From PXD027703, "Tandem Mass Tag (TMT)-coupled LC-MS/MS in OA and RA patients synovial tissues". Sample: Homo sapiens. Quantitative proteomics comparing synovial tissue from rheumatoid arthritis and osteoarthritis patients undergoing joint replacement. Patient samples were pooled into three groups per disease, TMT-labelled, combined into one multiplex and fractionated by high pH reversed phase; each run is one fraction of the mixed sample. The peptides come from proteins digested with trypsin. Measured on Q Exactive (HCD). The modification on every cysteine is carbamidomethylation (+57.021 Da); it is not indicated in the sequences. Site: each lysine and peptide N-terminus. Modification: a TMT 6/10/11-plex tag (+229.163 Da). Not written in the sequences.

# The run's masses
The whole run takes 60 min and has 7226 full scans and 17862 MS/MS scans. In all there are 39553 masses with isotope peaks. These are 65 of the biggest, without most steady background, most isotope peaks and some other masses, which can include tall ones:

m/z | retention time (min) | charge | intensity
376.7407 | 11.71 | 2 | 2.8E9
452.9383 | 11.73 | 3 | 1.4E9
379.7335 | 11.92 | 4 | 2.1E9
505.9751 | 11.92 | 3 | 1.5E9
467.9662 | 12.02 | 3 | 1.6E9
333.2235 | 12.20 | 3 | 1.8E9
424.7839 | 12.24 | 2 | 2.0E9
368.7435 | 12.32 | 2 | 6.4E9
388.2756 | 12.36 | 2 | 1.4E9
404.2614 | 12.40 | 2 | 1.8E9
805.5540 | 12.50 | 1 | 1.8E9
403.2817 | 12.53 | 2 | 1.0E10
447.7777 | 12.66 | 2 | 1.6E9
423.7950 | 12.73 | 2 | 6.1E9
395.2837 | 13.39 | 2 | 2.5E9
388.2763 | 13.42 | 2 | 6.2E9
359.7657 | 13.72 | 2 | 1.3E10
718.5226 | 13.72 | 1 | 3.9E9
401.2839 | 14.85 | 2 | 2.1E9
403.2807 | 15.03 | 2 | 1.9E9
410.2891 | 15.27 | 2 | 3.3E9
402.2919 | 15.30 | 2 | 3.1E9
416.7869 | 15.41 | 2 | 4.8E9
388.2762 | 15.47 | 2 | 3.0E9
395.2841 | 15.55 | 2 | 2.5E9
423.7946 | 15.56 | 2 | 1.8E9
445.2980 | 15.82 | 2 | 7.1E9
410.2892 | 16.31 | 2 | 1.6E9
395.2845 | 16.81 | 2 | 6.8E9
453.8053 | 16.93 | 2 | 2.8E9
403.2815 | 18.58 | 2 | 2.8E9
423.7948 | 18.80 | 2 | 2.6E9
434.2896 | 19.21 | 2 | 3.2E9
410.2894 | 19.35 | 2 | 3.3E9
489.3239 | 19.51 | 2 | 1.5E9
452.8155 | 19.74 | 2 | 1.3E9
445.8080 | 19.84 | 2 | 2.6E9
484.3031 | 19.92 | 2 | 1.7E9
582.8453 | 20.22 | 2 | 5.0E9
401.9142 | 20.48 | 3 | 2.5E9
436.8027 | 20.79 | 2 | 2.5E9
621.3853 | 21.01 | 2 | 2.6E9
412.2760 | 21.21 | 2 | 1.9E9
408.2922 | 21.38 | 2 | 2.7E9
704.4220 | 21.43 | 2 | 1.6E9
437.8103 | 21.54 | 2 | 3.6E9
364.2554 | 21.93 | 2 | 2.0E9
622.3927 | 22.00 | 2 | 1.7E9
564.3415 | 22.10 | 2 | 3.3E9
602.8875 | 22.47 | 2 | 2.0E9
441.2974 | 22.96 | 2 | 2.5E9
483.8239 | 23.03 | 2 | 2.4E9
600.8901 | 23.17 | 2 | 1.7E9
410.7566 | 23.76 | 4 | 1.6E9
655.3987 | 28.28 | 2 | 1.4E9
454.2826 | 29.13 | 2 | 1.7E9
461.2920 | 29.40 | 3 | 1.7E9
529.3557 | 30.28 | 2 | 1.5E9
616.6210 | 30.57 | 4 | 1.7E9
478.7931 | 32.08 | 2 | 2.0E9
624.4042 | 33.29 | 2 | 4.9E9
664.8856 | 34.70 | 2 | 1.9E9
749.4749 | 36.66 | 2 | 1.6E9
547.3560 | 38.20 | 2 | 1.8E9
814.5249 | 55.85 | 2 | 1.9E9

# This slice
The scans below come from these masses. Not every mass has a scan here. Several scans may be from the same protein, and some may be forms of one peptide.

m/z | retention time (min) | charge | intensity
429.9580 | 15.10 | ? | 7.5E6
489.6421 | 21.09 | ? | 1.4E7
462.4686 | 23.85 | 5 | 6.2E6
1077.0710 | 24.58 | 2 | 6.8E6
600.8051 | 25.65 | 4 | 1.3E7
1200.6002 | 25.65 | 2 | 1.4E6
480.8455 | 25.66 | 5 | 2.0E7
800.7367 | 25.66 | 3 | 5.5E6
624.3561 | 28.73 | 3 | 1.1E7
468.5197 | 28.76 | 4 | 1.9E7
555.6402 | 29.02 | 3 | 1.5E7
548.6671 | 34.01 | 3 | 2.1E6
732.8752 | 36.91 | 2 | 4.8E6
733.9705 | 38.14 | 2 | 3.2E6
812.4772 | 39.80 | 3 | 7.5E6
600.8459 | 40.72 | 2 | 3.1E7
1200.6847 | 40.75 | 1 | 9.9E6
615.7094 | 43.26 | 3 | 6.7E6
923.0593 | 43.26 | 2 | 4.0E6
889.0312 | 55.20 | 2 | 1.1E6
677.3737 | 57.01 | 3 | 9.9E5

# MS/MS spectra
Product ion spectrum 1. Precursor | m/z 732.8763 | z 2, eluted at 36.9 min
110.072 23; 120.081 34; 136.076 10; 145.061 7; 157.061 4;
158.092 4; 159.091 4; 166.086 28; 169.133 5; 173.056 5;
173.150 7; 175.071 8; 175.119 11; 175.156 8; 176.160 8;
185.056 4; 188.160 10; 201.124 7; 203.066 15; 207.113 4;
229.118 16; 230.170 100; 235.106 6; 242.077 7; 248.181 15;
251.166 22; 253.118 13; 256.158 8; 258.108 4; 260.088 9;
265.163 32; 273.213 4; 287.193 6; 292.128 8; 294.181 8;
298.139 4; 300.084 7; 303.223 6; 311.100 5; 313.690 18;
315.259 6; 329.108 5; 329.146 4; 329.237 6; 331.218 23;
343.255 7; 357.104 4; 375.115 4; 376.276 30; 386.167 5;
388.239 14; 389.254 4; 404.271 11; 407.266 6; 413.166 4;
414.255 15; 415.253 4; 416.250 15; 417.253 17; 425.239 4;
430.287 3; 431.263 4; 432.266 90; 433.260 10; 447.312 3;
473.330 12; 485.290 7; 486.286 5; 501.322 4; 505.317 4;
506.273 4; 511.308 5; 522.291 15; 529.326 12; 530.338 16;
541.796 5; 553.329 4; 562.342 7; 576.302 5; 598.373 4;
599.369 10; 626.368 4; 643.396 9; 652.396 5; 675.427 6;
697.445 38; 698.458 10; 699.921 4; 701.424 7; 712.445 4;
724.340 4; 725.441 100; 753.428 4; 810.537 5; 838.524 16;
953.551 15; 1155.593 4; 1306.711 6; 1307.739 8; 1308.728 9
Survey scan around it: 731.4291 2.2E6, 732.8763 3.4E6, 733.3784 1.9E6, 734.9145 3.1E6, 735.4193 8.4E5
Fragment matches: 725.441 [b5]; 230.170 [whole tag]; 432.266 [b2]; 697.445 [a5]; 120.081 [immonium F]; 166.086 [y1]; 331.218 [b1]; 838.524 [b6]; 522.291 [PPVLD internal]; 953.551 [b7]; 414.255 [b2-18]; 253.118 [y2]; 404.271 [a2]; 260.088 [SDG internal]; 294.181 [PPV internal]; 292.128 [y3-18]; 242.077 [SDG-18 internal]; 235.106 [y2-18]; 303.223 [a1]; 407.266 [PPVL internal]; 511.308 [b3-18]; 375.115 [DSDG internal]; 598.373 [a4]; 425.239 [PVLD internal]; 501.322 [a3]; 626.368 [b4]
Possible sequences:
#1 TTPPVLDSDGSF: 99%

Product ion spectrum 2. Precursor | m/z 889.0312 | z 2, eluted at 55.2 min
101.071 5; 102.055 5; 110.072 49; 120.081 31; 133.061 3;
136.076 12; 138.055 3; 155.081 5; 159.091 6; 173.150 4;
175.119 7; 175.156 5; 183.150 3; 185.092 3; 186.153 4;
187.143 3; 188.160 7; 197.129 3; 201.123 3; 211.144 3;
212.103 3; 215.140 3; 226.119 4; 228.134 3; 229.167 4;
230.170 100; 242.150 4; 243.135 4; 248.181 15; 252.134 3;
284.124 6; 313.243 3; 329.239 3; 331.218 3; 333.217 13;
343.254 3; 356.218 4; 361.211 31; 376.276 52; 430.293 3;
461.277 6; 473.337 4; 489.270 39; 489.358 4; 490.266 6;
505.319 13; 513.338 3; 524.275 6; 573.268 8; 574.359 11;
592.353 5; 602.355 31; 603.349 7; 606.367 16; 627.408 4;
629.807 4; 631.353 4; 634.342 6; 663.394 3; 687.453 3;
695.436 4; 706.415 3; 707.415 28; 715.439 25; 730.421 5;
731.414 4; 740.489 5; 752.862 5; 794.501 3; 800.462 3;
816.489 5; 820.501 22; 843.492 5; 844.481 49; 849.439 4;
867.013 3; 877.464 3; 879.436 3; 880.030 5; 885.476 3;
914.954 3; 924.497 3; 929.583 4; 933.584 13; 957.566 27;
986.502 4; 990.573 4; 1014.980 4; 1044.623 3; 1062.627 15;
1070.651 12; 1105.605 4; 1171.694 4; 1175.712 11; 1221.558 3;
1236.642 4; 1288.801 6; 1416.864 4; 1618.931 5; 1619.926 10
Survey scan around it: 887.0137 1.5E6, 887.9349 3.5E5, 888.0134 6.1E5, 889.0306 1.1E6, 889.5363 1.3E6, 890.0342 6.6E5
Fragment matches: 230.170 [whole tag]; 376.276 [y1]; 844.481 [b5]; 489.270 [b2]; 602.355 [b3]; 361.211 [b1]; 707.415 [y4]; 957.566 [b6]; 715.439 [b4]; 820.501 [y5]; 606.367 [y3]; 1062.627 [y7]; 333.217 [a1]; 933.584 [y6]; 505.319 [y2]; 1070.651 [b7]; 574.359 [a3]; 1175.712 [y8]; 461.277 [a2]; 1288.801 [y9]; 816.489 [a5]; 102.055 [immonium E]; 101.071 [immonium Q]; 880.030 [precursor-18^2+]; 1416.864 [y10]; 1171.694 [b8]; 356.218 [LLE internal]; 243.135 [LE internal]; 242.150 [QL internal]; 1044.623 [y7-18]; 187.143 [IT-28 internal]; 215.140 [IT internal]; 197.129 [IT-18 internal]
Possible sequences:
#1 MQLLEIITTEK: 99%

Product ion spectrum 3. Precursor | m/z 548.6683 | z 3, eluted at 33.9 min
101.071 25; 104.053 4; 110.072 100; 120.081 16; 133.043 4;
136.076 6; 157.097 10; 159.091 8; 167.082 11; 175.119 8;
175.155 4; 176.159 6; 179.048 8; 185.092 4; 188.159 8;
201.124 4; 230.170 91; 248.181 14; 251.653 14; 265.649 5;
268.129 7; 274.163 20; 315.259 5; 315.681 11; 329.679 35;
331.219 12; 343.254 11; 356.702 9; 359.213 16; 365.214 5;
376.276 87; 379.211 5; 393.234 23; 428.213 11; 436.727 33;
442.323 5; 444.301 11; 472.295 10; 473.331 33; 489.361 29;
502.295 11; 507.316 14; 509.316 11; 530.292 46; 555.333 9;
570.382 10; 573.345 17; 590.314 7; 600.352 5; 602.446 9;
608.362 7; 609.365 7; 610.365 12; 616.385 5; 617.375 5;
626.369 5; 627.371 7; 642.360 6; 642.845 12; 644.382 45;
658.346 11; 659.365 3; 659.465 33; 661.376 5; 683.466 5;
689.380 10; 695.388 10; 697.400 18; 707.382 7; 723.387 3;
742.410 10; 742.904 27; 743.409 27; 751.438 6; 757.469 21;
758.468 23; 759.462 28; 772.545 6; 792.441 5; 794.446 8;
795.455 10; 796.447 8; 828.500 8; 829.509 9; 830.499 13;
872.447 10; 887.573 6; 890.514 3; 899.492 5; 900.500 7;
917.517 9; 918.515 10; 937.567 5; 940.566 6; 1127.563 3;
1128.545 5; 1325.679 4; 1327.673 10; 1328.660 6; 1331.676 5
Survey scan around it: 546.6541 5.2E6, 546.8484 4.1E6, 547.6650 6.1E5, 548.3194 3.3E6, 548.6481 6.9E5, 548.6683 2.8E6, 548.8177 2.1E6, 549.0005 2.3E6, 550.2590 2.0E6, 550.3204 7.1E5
Fragment matches: 110.072 [immonium H]; 230.170 [whole tag]; 376.276 [y1]; 530.292 [b2]; 329.679 [b3^2+]; 436.727 [b5^2+]; 659.465 [y4]; 489.361 [y2]; 101.071 [immonium Q]; 393.234 [b1]; 658.346 [b3]; 428.213 [b5-17^2+]; 502.295 [a2]; 872.447 [b5]; 602.446 [y3]; 772.545 [y5]; 136.076 [immonium Y]; 887.573 [y6]; 265.649 [b2^2+]; 617.375 [y9-18^2+]; 379.211 [b4^2+]
Possible sequences:
#1 YHQVDIGLIK: 99%

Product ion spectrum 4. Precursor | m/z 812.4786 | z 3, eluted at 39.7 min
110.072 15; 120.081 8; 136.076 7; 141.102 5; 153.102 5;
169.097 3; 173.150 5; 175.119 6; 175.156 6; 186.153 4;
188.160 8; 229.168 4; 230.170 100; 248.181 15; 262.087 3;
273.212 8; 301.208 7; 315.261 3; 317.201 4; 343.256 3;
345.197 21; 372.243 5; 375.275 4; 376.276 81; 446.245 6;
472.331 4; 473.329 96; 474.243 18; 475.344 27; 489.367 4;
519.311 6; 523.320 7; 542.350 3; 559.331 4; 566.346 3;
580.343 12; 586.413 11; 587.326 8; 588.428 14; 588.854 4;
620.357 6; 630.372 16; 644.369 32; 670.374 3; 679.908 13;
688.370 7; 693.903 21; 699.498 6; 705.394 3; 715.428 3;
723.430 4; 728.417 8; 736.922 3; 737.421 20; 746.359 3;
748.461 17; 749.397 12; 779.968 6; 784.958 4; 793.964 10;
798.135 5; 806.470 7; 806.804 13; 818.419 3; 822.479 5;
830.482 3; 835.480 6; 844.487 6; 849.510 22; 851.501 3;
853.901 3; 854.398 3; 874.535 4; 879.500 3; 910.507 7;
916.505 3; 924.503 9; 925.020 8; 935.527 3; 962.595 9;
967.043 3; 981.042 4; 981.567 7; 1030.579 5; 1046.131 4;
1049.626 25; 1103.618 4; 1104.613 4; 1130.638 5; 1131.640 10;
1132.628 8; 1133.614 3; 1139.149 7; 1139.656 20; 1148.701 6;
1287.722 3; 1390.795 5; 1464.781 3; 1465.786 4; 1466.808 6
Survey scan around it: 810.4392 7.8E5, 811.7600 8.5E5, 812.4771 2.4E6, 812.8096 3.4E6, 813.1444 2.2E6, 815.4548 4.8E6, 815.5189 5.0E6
Fragment matches: 230.170 [whole tag]; 376.276 [y1]; 644.369 [b7^2+]; 475.344 [y2]; 1049.626 [y7]; 849.510 [y5]; 693.903 [b8^2+]; 345.197 [b1]; 737.421 [b9^2+]; 474.243 [b2]; 748.461 [y4]; 630.372 [y9-17^2+]; 588.428 [y3]; 806.804 [precursor-17^3+]; 580.343 [b6^2+]; 793.964 [b10^2+]; 962.595 [y6]; 924.503 [b12^2+]; 728.417 [b9-18^2+]; 587.326 [b3]; 806.470 [precursor-18^3+]; 523.320 [b5^2+]; 688.370 [b4]; 844.487 [b11^2+]; 1148.701 [y8]; 835.480 [b11-18^2+]; 446.245 [a2]; 1030.579 [b14^2+]; 1390.795 [y10]; 1046.131 [y14^2+]; 559.331 [a3]; 874.535 [y11^2+]; 317.201 [a1]; 784.958 [b10-18^2+]; 981.042 [b13^2+]; 566.346 [y8-17^2+]; 1287.722 [b7]; 262.087 [TC internal]
Possible sequences:
#1 DELTKNQVSLTCLVK: 99%

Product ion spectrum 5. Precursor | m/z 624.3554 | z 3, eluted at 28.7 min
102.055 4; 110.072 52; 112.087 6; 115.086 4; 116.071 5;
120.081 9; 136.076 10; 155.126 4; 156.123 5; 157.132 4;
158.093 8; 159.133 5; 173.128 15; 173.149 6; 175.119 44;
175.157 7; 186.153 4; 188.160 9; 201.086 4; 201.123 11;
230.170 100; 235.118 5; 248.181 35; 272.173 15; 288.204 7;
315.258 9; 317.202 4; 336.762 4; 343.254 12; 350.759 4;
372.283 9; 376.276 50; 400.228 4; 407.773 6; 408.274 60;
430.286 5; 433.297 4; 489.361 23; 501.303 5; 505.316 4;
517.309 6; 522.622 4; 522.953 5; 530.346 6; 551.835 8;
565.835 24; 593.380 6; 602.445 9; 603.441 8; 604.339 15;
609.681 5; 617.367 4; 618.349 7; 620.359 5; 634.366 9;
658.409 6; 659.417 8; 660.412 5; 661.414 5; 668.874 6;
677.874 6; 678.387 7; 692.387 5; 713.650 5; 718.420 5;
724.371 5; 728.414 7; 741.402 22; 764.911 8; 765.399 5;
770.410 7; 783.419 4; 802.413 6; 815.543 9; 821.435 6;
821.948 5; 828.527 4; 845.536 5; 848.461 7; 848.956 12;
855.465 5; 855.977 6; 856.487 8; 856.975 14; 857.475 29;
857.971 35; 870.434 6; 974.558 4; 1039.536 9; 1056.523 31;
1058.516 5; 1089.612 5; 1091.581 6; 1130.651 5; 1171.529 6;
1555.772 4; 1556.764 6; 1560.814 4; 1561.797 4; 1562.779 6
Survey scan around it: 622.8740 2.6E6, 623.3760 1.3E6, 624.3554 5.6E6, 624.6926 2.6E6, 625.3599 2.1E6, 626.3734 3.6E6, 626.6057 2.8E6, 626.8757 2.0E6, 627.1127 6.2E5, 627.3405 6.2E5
Fragment matches: 230.170 [whole tag]; 408.274 [b3^2+]; 110.072 [immonium H]; 175.119 [y1]; 1056.523 [y8]; 565.835 [b5^2+]; 741.402 [y6]; 604.339 [y5]; 343.254 [b1]; 634.366 [b6^2+]; 315.258 [a1]; 815.543 [b3]; 158.093 [y1-17]; 764.911 [y10^2+]; 288.204 [y2]; 618.349 [precursor-18^3+]; 1171.529 [y9]; 677.874 [b7^2+]; 870.434 [y7]; 668.874 [b7-18^2+]; 112.087 [immonium R-17]; 517.309 [y4]; 724.371 [y6-17]; 1130.651 [b5]; 783.419 [b9-18^2+]; 350.759 [b2^2+]; 102.055 [immonium E]
Possible sequences:
#1 LKDWEHSQTLR: 99%

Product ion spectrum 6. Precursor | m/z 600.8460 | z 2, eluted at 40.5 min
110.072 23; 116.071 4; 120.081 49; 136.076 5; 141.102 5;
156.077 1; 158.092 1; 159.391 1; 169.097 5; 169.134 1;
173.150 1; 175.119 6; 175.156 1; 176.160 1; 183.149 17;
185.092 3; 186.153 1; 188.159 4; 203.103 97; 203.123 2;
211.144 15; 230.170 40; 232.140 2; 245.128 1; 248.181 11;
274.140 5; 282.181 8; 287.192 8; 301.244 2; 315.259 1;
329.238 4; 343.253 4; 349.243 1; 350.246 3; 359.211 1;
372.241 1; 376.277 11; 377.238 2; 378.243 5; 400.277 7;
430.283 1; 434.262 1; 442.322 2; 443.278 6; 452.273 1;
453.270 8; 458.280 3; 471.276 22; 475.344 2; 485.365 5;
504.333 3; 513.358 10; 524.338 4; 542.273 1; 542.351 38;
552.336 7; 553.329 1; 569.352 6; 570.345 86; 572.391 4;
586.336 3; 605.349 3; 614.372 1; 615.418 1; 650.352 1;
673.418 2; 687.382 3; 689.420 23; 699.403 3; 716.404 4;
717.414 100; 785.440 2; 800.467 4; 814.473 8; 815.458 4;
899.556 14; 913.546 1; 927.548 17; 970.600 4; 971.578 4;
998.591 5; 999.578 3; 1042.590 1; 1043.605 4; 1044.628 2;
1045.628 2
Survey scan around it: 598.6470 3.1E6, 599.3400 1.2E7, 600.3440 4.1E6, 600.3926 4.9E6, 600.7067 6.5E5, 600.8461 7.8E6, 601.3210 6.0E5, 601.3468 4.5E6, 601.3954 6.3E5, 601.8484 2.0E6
Fragment matches: 717.414 [b5]; 203.103 [y2]; 570.345 [b4]; 120.081 [immonium F]; 230.170 [whole tag]; 542.351 [a4]; 689.420 [a5]; 471.276 [b3]; 183.149 [PL-28 internal]; 927.548 [b7]; 211.144 [PL internal]; 899.556 [a7]; 282.181 [PLA internal]; 453.270 [b3-18]; 287.192 [b1]; 814.473 [b6]; 552.336 [b4-18]; 443.278 [a3]; 141.102 [AP-28 internal]; 274.140 [y3]; 169.097 [AP internal]; 998.591 [b8]; 699.403 [b5-18]; 185.092 [y2-18]; 245.128 [FP internal]
Possible sequences:
#1 GPSVFPLAPS: 99%

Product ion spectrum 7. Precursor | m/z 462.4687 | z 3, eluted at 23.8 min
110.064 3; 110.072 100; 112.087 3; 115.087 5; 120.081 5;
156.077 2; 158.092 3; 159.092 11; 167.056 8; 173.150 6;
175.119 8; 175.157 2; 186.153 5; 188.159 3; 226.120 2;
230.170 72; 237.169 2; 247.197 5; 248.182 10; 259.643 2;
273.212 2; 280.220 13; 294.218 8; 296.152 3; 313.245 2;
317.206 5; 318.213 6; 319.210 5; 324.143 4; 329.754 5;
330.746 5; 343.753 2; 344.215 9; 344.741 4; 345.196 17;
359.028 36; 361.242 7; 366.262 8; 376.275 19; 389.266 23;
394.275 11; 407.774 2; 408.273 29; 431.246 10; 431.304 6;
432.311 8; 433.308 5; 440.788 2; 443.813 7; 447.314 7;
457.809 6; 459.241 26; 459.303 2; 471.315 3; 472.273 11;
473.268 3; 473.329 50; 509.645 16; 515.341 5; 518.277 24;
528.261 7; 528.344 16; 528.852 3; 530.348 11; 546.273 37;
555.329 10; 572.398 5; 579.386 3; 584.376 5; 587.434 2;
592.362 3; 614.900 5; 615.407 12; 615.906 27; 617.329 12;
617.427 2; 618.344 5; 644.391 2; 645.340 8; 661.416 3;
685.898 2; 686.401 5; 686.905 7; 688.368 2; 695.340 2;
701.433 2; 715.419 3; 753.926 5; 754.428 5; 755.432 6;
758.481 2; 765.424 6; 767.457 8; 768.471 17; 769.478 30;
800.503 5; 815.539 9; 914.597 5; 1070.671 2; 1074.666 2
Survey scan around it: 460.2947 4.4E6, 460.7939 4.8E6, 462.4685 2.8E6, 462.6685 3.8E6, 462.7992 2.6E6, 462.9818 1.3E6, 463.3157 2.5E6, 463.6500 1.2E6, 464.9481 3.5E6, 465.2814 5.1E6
Fragment matches: no assignments
Possible sequences: no confident match

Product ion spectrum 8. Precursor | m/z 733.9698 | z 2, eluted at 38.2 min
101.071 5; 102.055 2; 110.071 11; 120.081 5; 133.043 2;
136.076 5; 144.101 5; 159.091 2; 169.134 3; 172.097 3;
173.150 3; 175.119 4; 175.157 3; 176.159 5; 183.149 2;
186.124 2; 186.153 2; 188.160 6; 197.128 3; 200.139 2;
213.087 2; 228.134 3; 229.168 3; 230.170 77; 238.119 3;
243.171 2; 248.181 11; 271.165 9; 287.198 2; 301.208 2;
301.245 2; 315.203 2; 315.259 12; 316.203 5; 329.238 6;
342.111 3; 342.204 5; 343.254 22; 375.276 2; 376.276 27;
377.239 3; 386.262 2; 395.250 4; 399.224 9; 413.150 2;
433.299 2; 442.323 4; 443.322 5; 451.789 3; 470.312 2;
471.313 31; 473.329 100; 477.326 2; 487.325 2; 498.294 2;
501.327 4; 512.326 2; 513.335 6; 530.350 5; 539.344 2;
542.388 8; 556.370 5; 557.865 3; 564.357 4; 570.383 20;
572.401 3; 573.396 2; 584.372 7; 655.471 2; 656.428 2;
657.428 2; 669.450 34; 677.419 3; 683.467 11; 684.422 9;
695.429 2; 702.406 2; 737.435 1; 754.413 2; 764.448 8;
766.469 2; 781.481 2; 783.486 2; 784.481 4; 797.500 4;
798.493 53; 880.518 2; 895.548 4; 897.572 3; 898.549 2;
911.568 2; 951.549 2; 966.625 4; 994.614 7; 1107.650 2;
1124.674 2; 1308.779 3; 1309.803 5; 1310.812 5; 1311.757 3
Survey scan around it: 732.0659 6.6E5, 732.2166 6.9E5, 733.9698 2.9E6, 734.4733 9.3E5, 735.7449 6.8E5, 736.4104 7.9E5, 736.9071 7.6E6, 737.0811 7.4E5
Fragment matches: 473.329 [y2]; 230.170 [whole tag]; 798.493 [b5]; 669.450 [y4]; 471.313 [b2]; 376.276 [y1]; 343.254 [b1]; 570.383 [b3]; 315.259 [a1]; 683.467 [b4]; 542.388 [a3]; 994.614 [b7]; 101.071 [immonium Q]; 443.322 [a2]; 784.481 [y5]; 895.548 [b6]; 966.625 [a7]; 572.401 [y3]; 169.134 [PV-28 internal]; 228.134 [QV internal]; 197.128 [PV internal]; 200.139 [QV-28 internal]; 766.469 [y5-18]; 213.087 [DP internal]; 655.471 [a4]
Possible sequences:
#1 LQVLDPVPK: 99%

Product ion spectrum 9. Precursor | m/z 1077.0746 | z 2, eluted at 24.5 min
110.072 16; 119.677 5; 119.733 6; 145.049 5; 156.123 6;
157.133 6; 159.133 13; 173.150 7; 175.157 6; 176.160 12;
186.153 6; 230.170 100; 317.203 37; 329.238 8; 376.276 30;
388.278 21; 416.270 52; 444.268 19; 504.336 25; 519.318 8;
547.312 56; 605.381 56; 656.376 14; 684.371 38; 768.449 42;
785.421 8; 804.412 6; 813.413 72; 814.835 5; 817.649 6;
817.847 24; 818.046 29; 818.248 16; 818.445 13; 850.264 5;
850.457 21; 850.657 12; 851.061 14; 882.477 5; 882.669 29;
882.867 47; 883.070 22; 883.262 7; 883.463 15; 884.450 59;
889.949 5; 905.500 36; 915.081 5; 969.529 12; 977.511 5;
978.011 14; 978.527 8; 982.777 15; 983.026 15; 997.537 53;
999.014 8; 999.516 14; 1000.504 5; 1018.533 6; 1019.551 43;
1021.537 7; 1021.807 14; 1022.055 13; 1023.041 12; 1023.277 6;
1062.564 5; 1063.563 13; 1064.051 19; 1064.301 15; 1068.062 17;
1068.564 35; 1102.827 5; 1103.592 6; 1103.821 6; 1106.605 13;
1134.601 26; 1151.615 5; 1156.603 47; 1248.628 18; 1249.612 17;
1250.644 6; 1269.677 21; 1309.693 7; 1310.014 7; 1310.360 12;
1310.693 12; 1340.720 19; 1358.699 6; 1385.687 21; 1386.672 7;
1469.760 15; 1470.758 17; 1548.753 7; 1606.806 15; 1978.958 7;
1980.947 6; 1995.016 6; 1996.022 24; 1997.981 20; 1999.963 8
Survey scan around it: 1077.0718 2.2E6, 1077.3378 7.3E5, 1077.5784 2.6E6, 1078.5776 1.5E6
Fragment matches: 230.170 [whole tag]; 813.413 [b5]; 884.450 [b6]; 605.381 [y3]; 547.312 [b3]; 997.537 [b7]; 416.270 [b2]; 1156.603 [y7]; 1019.551 [y6]; 768.449 [y4]; 684.371 [b4]; 317.203 [b1]; 905.500 [y5]; 1068.564 [precursor-17^2+]; 376.276 [y1]; 1134.601 [b8]; 504.336 [y2]; 388.278 [a2]; 1385.687 [b10]; 1269.677 [y8]; 1340.720 [y9]; 1248.628 [b9]; 1068.062 [precursor-18^2+]; 1470.758 [y10 13C]; 110.072 [immonium H]; 1606.806 [y11]; 1469.760 [y10]; 656.376 [a4]; 519.318 [a3]; 785.421 [a5]; 1548.753 [b11]
Possible sequences:
#1 SVMHEALHNHYTQK: 99%

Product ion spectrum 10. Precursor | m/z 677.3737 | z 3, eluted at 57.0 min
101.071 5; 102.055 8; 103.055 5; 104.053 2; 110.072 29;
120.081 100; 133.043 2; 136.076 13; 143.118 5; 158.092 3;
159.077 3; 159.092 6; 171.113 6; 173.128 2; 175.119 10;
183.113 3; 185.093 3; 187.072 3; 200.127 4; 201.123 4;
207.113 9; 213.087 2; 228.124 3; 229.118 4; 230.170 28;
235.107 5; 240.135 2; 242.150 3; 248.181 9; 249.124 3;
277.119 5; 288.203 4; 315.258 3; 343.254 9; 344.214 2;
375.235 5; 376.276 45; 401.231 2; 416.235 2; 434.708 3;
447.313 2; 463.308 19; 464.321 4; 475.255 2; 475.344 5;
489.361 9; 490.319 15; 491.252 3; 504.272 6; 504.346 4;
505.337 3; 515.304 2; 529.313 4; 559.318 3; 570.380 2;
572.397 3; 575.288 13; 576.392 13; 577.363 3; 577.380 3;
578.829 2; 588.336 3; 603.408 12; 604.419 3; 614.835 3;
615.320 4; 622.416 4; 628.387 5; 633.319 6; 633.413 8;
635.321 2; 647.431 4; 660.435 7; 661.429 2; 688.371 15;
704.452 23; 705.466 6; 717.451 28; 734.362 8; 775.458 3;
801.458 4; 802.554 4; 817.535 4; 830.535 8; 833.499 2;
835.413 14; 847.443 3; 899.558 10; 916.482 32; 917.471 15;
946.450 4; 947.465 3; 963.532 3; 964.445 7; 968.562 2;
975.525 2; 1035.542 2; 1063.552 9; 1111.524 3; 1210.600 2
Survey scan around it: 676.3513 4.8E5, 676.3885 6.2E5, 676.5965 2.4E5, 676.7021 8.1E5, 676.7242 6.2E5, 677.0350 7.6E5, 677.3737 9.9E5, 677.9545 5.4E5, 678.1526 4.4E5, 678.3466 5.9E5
Fragment matches: no assignments
Possible sequences: unidentified
Several fragments fit a peptide of similar m/z: ESEIIDFFLGASLK (3+, m/z 676.39): 376.276 [y1]; 489.361 [y2]; 575.288 [b3]; 576.392 [y3]; 647.431 [y4]; 688.371 [b4]; 704.452 [y5]; 801.458 [b5]; 817.535 [y6]; 916.482 [b6]; 1063.552 [b7]

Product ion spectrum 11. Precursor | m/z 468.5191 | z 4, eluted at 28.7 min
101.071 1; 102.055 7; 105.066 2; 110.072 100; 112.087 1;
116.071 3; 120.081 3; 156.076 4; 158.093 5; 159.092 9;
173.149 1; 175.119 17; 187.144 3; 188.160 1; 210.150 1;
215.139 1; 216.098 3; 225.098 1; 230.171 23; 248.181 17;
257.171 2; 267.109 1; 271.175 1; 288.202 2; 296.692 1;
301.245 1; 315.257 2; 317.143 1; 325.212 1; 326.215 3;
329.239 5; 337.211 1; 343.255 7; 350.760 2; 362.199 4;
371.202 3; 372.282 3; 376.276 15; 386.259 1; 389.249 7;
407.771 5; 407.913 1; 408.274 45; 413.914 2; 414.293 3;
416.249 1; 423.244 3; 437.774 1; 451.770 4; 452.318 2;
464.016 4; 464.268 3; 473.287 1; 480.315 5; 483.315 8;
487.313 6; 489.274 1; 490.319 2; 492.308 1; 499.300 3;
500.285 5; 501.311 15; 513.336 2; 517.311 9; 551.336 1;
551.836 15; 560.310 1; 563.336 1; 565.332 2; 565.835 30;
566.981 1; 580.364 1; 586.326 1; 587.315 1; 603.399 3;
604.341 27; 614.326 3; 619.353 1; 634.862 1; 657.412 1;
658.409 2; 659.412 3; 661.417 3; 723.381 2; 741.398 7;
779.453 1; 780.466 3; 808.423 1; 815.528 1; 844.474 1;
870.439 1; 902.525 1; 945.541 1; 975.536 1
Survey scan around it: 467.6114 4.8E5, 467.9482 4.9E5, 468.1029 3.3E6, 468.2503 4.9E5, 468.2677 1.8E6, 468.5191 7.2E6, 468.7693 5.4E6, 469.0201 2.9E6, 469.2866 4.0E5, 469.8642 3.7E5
The same neutral mass as scan 5, at another charge and at about the same time. Recurring here: scan 5's b3^2+, b5^2+, y1, y2, y4, y5, y6 and y7.
Fragment matches: 110.072 [immonium H]; 408.274 [b3^2+]; 565.835 [b5^2+]; 604.341 [y5]; 230.171 [whole tag]; 175.119 [y1]; 501.311 [b4^2+]; 517.311 [y4]; 159.092 [immonium W]; 389.249 [y3]; 741.398 [y6]; 102.055 [immonium E]; 343.255 [b1]; 158.093 [y1-17]; 500.285 [y4-17]; 464.016 [precursor-18^4+]; 362.199 [y6-18^2+]; 216.098 [SQ internal]; 423.244 [b6^3+]; 371.202 [y6^2+]; 464.268 [precursor-17^4+]; 499.300 [y4-18]; 187.144 [TL-28 internal]; 315.257 [a1]; 350.760 [b2^2+]; 723.381 [y6-18]; 288.202 [y2]; 587.315 [y5-17]; 271.175 [y2-17]; 586.326 [y5-18]; 317.143 [SQT internal]; 225.098 [HS internal]; 492.308 [b4-18^2+]; 112.087 [immonium R-17]; 215.139 [TL internal]; 101.071 [immonium Q]; 267.109 [EH internal]; 870.439 [y7]; 815.528 [b3]
Possible sequences:
#1 LKDWEHSQTLR: 99%

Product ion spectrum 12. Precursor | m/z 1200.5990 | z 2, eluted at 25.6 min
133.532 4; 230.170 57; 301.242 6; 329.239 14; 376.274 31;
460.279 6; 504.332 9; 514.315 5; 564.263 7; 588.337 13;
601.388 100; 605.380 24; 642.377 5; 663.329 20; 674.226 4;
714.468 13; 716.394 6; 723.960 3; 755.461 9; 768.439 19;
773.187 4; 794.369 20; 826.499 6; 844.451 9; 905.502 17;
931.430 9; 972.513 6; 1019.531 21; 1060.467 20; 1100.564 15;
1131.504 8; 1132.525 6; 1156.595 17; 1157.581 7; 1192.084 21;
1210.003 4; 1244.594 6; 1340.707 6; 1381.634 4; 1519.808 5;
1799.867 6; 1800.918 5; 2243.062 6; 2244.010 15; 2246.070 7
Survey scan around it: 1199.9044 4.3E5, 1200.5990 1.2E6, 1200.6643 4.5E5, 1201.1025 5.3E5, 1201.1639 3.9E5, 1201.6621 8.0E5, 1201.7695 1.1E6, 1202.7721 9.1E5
Against scan 9, the neutral mass is about 247.05 Da heavier. Shared peaks include scan 9's y1, y2, y3, y4, y5, y6, y7 and y9. Moved by the same mass: that scan's b1 to 564.263 (b3 here), b2 to 663.329 (b4 here), b3 to 794.369 (b5 here), b4 to 931.430 (b6 here), b5 to 1060.467 (b7 here).
Fragment matches: 230.170 [whole tag]; 376.274 [y1]; 605.380 [y3]; 1019.531 [y6]; 1192.084 [precursor-17^2+]; 794.369 [b5]; 1060.467 [b7]; 663.329 [b4]; 768.439 [y4]; 905.502 [y5]; 1156.595 [y7]; 504.332 [y2]; 931.430 [b6]; 1131.504 [b8]; 564.263 [b3]; 1340.707 [y9]; 1244.594 [b9]; 1381.634 [b10]
Possible sequences:
#1 SCSVMHEALHNHYTQK: 99%

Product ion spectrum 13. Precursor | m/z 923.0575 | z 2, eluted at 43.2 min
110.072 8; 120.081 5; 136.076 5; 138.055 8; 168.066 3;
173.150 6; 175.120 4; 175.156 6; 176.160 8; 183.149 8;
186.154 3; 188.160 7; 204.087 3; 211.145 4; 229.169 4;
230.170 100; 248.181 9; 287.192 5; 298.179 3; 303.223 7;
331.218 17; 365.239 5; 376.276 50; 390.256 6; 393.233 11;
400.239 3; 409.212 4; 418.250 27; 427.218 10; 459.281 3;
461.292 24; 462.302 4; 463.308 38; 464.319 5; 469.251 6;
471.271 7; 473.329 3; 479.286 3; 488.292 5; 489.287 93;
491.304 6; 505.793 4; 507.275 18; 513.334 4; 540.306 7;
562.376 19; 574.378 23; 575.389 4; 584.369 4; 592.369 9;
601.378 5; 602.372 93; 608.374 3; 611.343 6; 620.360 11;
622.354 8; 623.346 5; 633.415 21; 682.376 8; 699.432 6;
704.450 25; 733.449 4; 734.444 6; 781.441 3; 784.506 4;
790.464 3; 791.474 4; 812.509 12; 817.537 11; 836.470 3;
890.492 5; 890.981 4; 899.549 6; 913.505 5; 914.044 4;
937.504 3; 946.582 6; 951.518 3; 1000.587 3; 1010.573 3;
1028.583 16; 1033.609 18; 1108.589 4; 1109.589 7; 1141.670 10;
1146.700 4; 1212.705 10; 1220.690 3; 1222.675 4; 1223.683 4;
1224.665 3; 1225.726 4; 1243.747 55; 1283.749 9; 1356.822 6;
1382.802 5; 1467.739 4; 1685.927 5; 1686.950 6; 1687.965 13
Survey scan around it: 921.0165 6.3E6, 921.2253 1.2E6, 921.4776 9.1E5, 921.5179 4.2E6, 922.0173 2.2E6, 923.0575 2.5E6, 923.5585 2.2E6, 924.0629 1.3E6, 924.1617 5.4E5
Fragment matches: 230.170 [whole tag]; 489.287 [b3]; 602.372 [b4]; 1243.747 [y10]; 376.276 [y1]; 463.308 [y2]; 418.250 [b2]; 704.450 [y5]; 461.292 [a3]; 574.378 [a4]; 633.415 [y4]; 562.376 [y3]; 1033.609 [y8]; 331.218 [b1]; 1028.583 [b8]; 812.509 [b6]; 817.537 [y6]; 427.218 [PISE internal]; 1212.705 [b10]; 1141.670 [b9]; 1283.749 [b11]; 183.149 [LP-28 internal]; 303.223 [a1]; 540.306 [PISEI internal]; 1356.822 [y11]; 946.582 [y7]; 611.343 [PISEIA internal]; 899.549 [b7]; 390.256 [a2]; 1382.802 [b12]; 1146.700 [y9]; 211.145 [LP internal]; 1225.726 [y10-18]; 1000.587 [a8]; 298.179 [PIS internal]; 1010.573 [b8-18]; 400.239 [b2-18]
Possible sequences:
#1 TSALPISEIAAVSK: 99%

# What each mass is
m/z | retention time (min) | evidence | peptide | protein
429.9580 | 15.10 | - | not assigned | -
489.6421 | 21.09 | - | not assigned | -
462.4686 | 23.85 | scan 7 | not assigned | -
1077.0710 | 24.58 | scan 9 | SVMHEALHNHYTQK | Immunoglobulin gamma-1 heavy chain (P0DOX5) (or a close relative)
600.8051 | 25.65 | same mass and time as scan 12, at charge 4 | SCSVMHEALHNHYTQK | Immunoglobulin gamma-1 heavy chain (P0DOX5) (or a close relative)
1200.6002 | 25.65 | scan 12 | SCSVMHEALHNHYTQK | Immunoglobulin gamma-1 heavy chain (P0DOX5) (or a close relative)
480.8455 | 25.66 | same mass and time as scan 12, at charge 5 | SCSVMHEALHNHYTQK | Immunoglobulin gamma-1 heavy chain (P0DOX5) (or a close relative)
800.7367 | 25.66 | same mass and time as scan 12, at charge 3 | SCSVMHEALHNHYTQK | Immunoglobulin gamma-1 heavy chain (P0DOX5) (or a close relative)
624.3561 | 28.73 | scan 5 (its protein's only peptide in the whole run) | LKDWEHSQTLR | MSR1 (rests on one peptide)
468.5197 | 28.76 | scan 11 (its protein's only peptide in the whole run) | LKDWEHSQTLR | MSR1 (rests on one peptide)
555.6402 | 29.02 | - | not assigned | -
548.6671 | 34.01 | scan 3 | YHQVDIGLIK | HPR
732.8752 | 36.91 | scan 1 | TTPPVLDSDGSF | Immunoglobulin gamma-1 heavy chain (P0DOX5) (or a close relative)
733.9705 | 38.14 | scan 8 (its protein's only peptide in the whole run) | LQVLDPVPK | CD48 (rests on one peptide)
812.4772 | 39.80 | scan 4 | DELTKNQVSLTCLVK | Immunoglobulin gamma-1 heavy chain (P0DOX5) (or a close relative)
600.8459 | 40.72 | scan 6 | GPSVFPLAPS | Immunoglobulin gamma-1 heavy chain (P0DOX5) (or a close relative)
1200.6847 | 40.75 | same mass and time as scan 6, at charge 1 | GPSVFPLAPS | Immunoglobulin gamma-1 heavy chain (P0DOX5) (or a close relative)
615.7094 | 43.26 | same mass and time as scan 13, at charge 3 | TSALPISEIAAVSK | HADHA
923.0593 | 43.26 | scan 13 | TSALPISEIAAVSK | HADHA
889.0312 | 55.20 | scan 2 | MQLLEIITTEK | HADHA
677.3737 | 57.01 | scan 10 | not assigned | -

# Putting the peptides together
- Scans 1, 4, 6, 9 and 12: 5 peptides of Immunoglobulin gamma-1 heavy chain (P0DOX5). These scans cover residues 124-133, 358-372, 395-406 and 426-441 of its 449 residues. Each could also come from a close relative.
- Scans 2 and 13: 2 peptides of Trifunctional enzyme subunit alpha, mitochondrial (HADHA, P40939). These scans cover residues 476-489 and 506-516 of its 763 residues.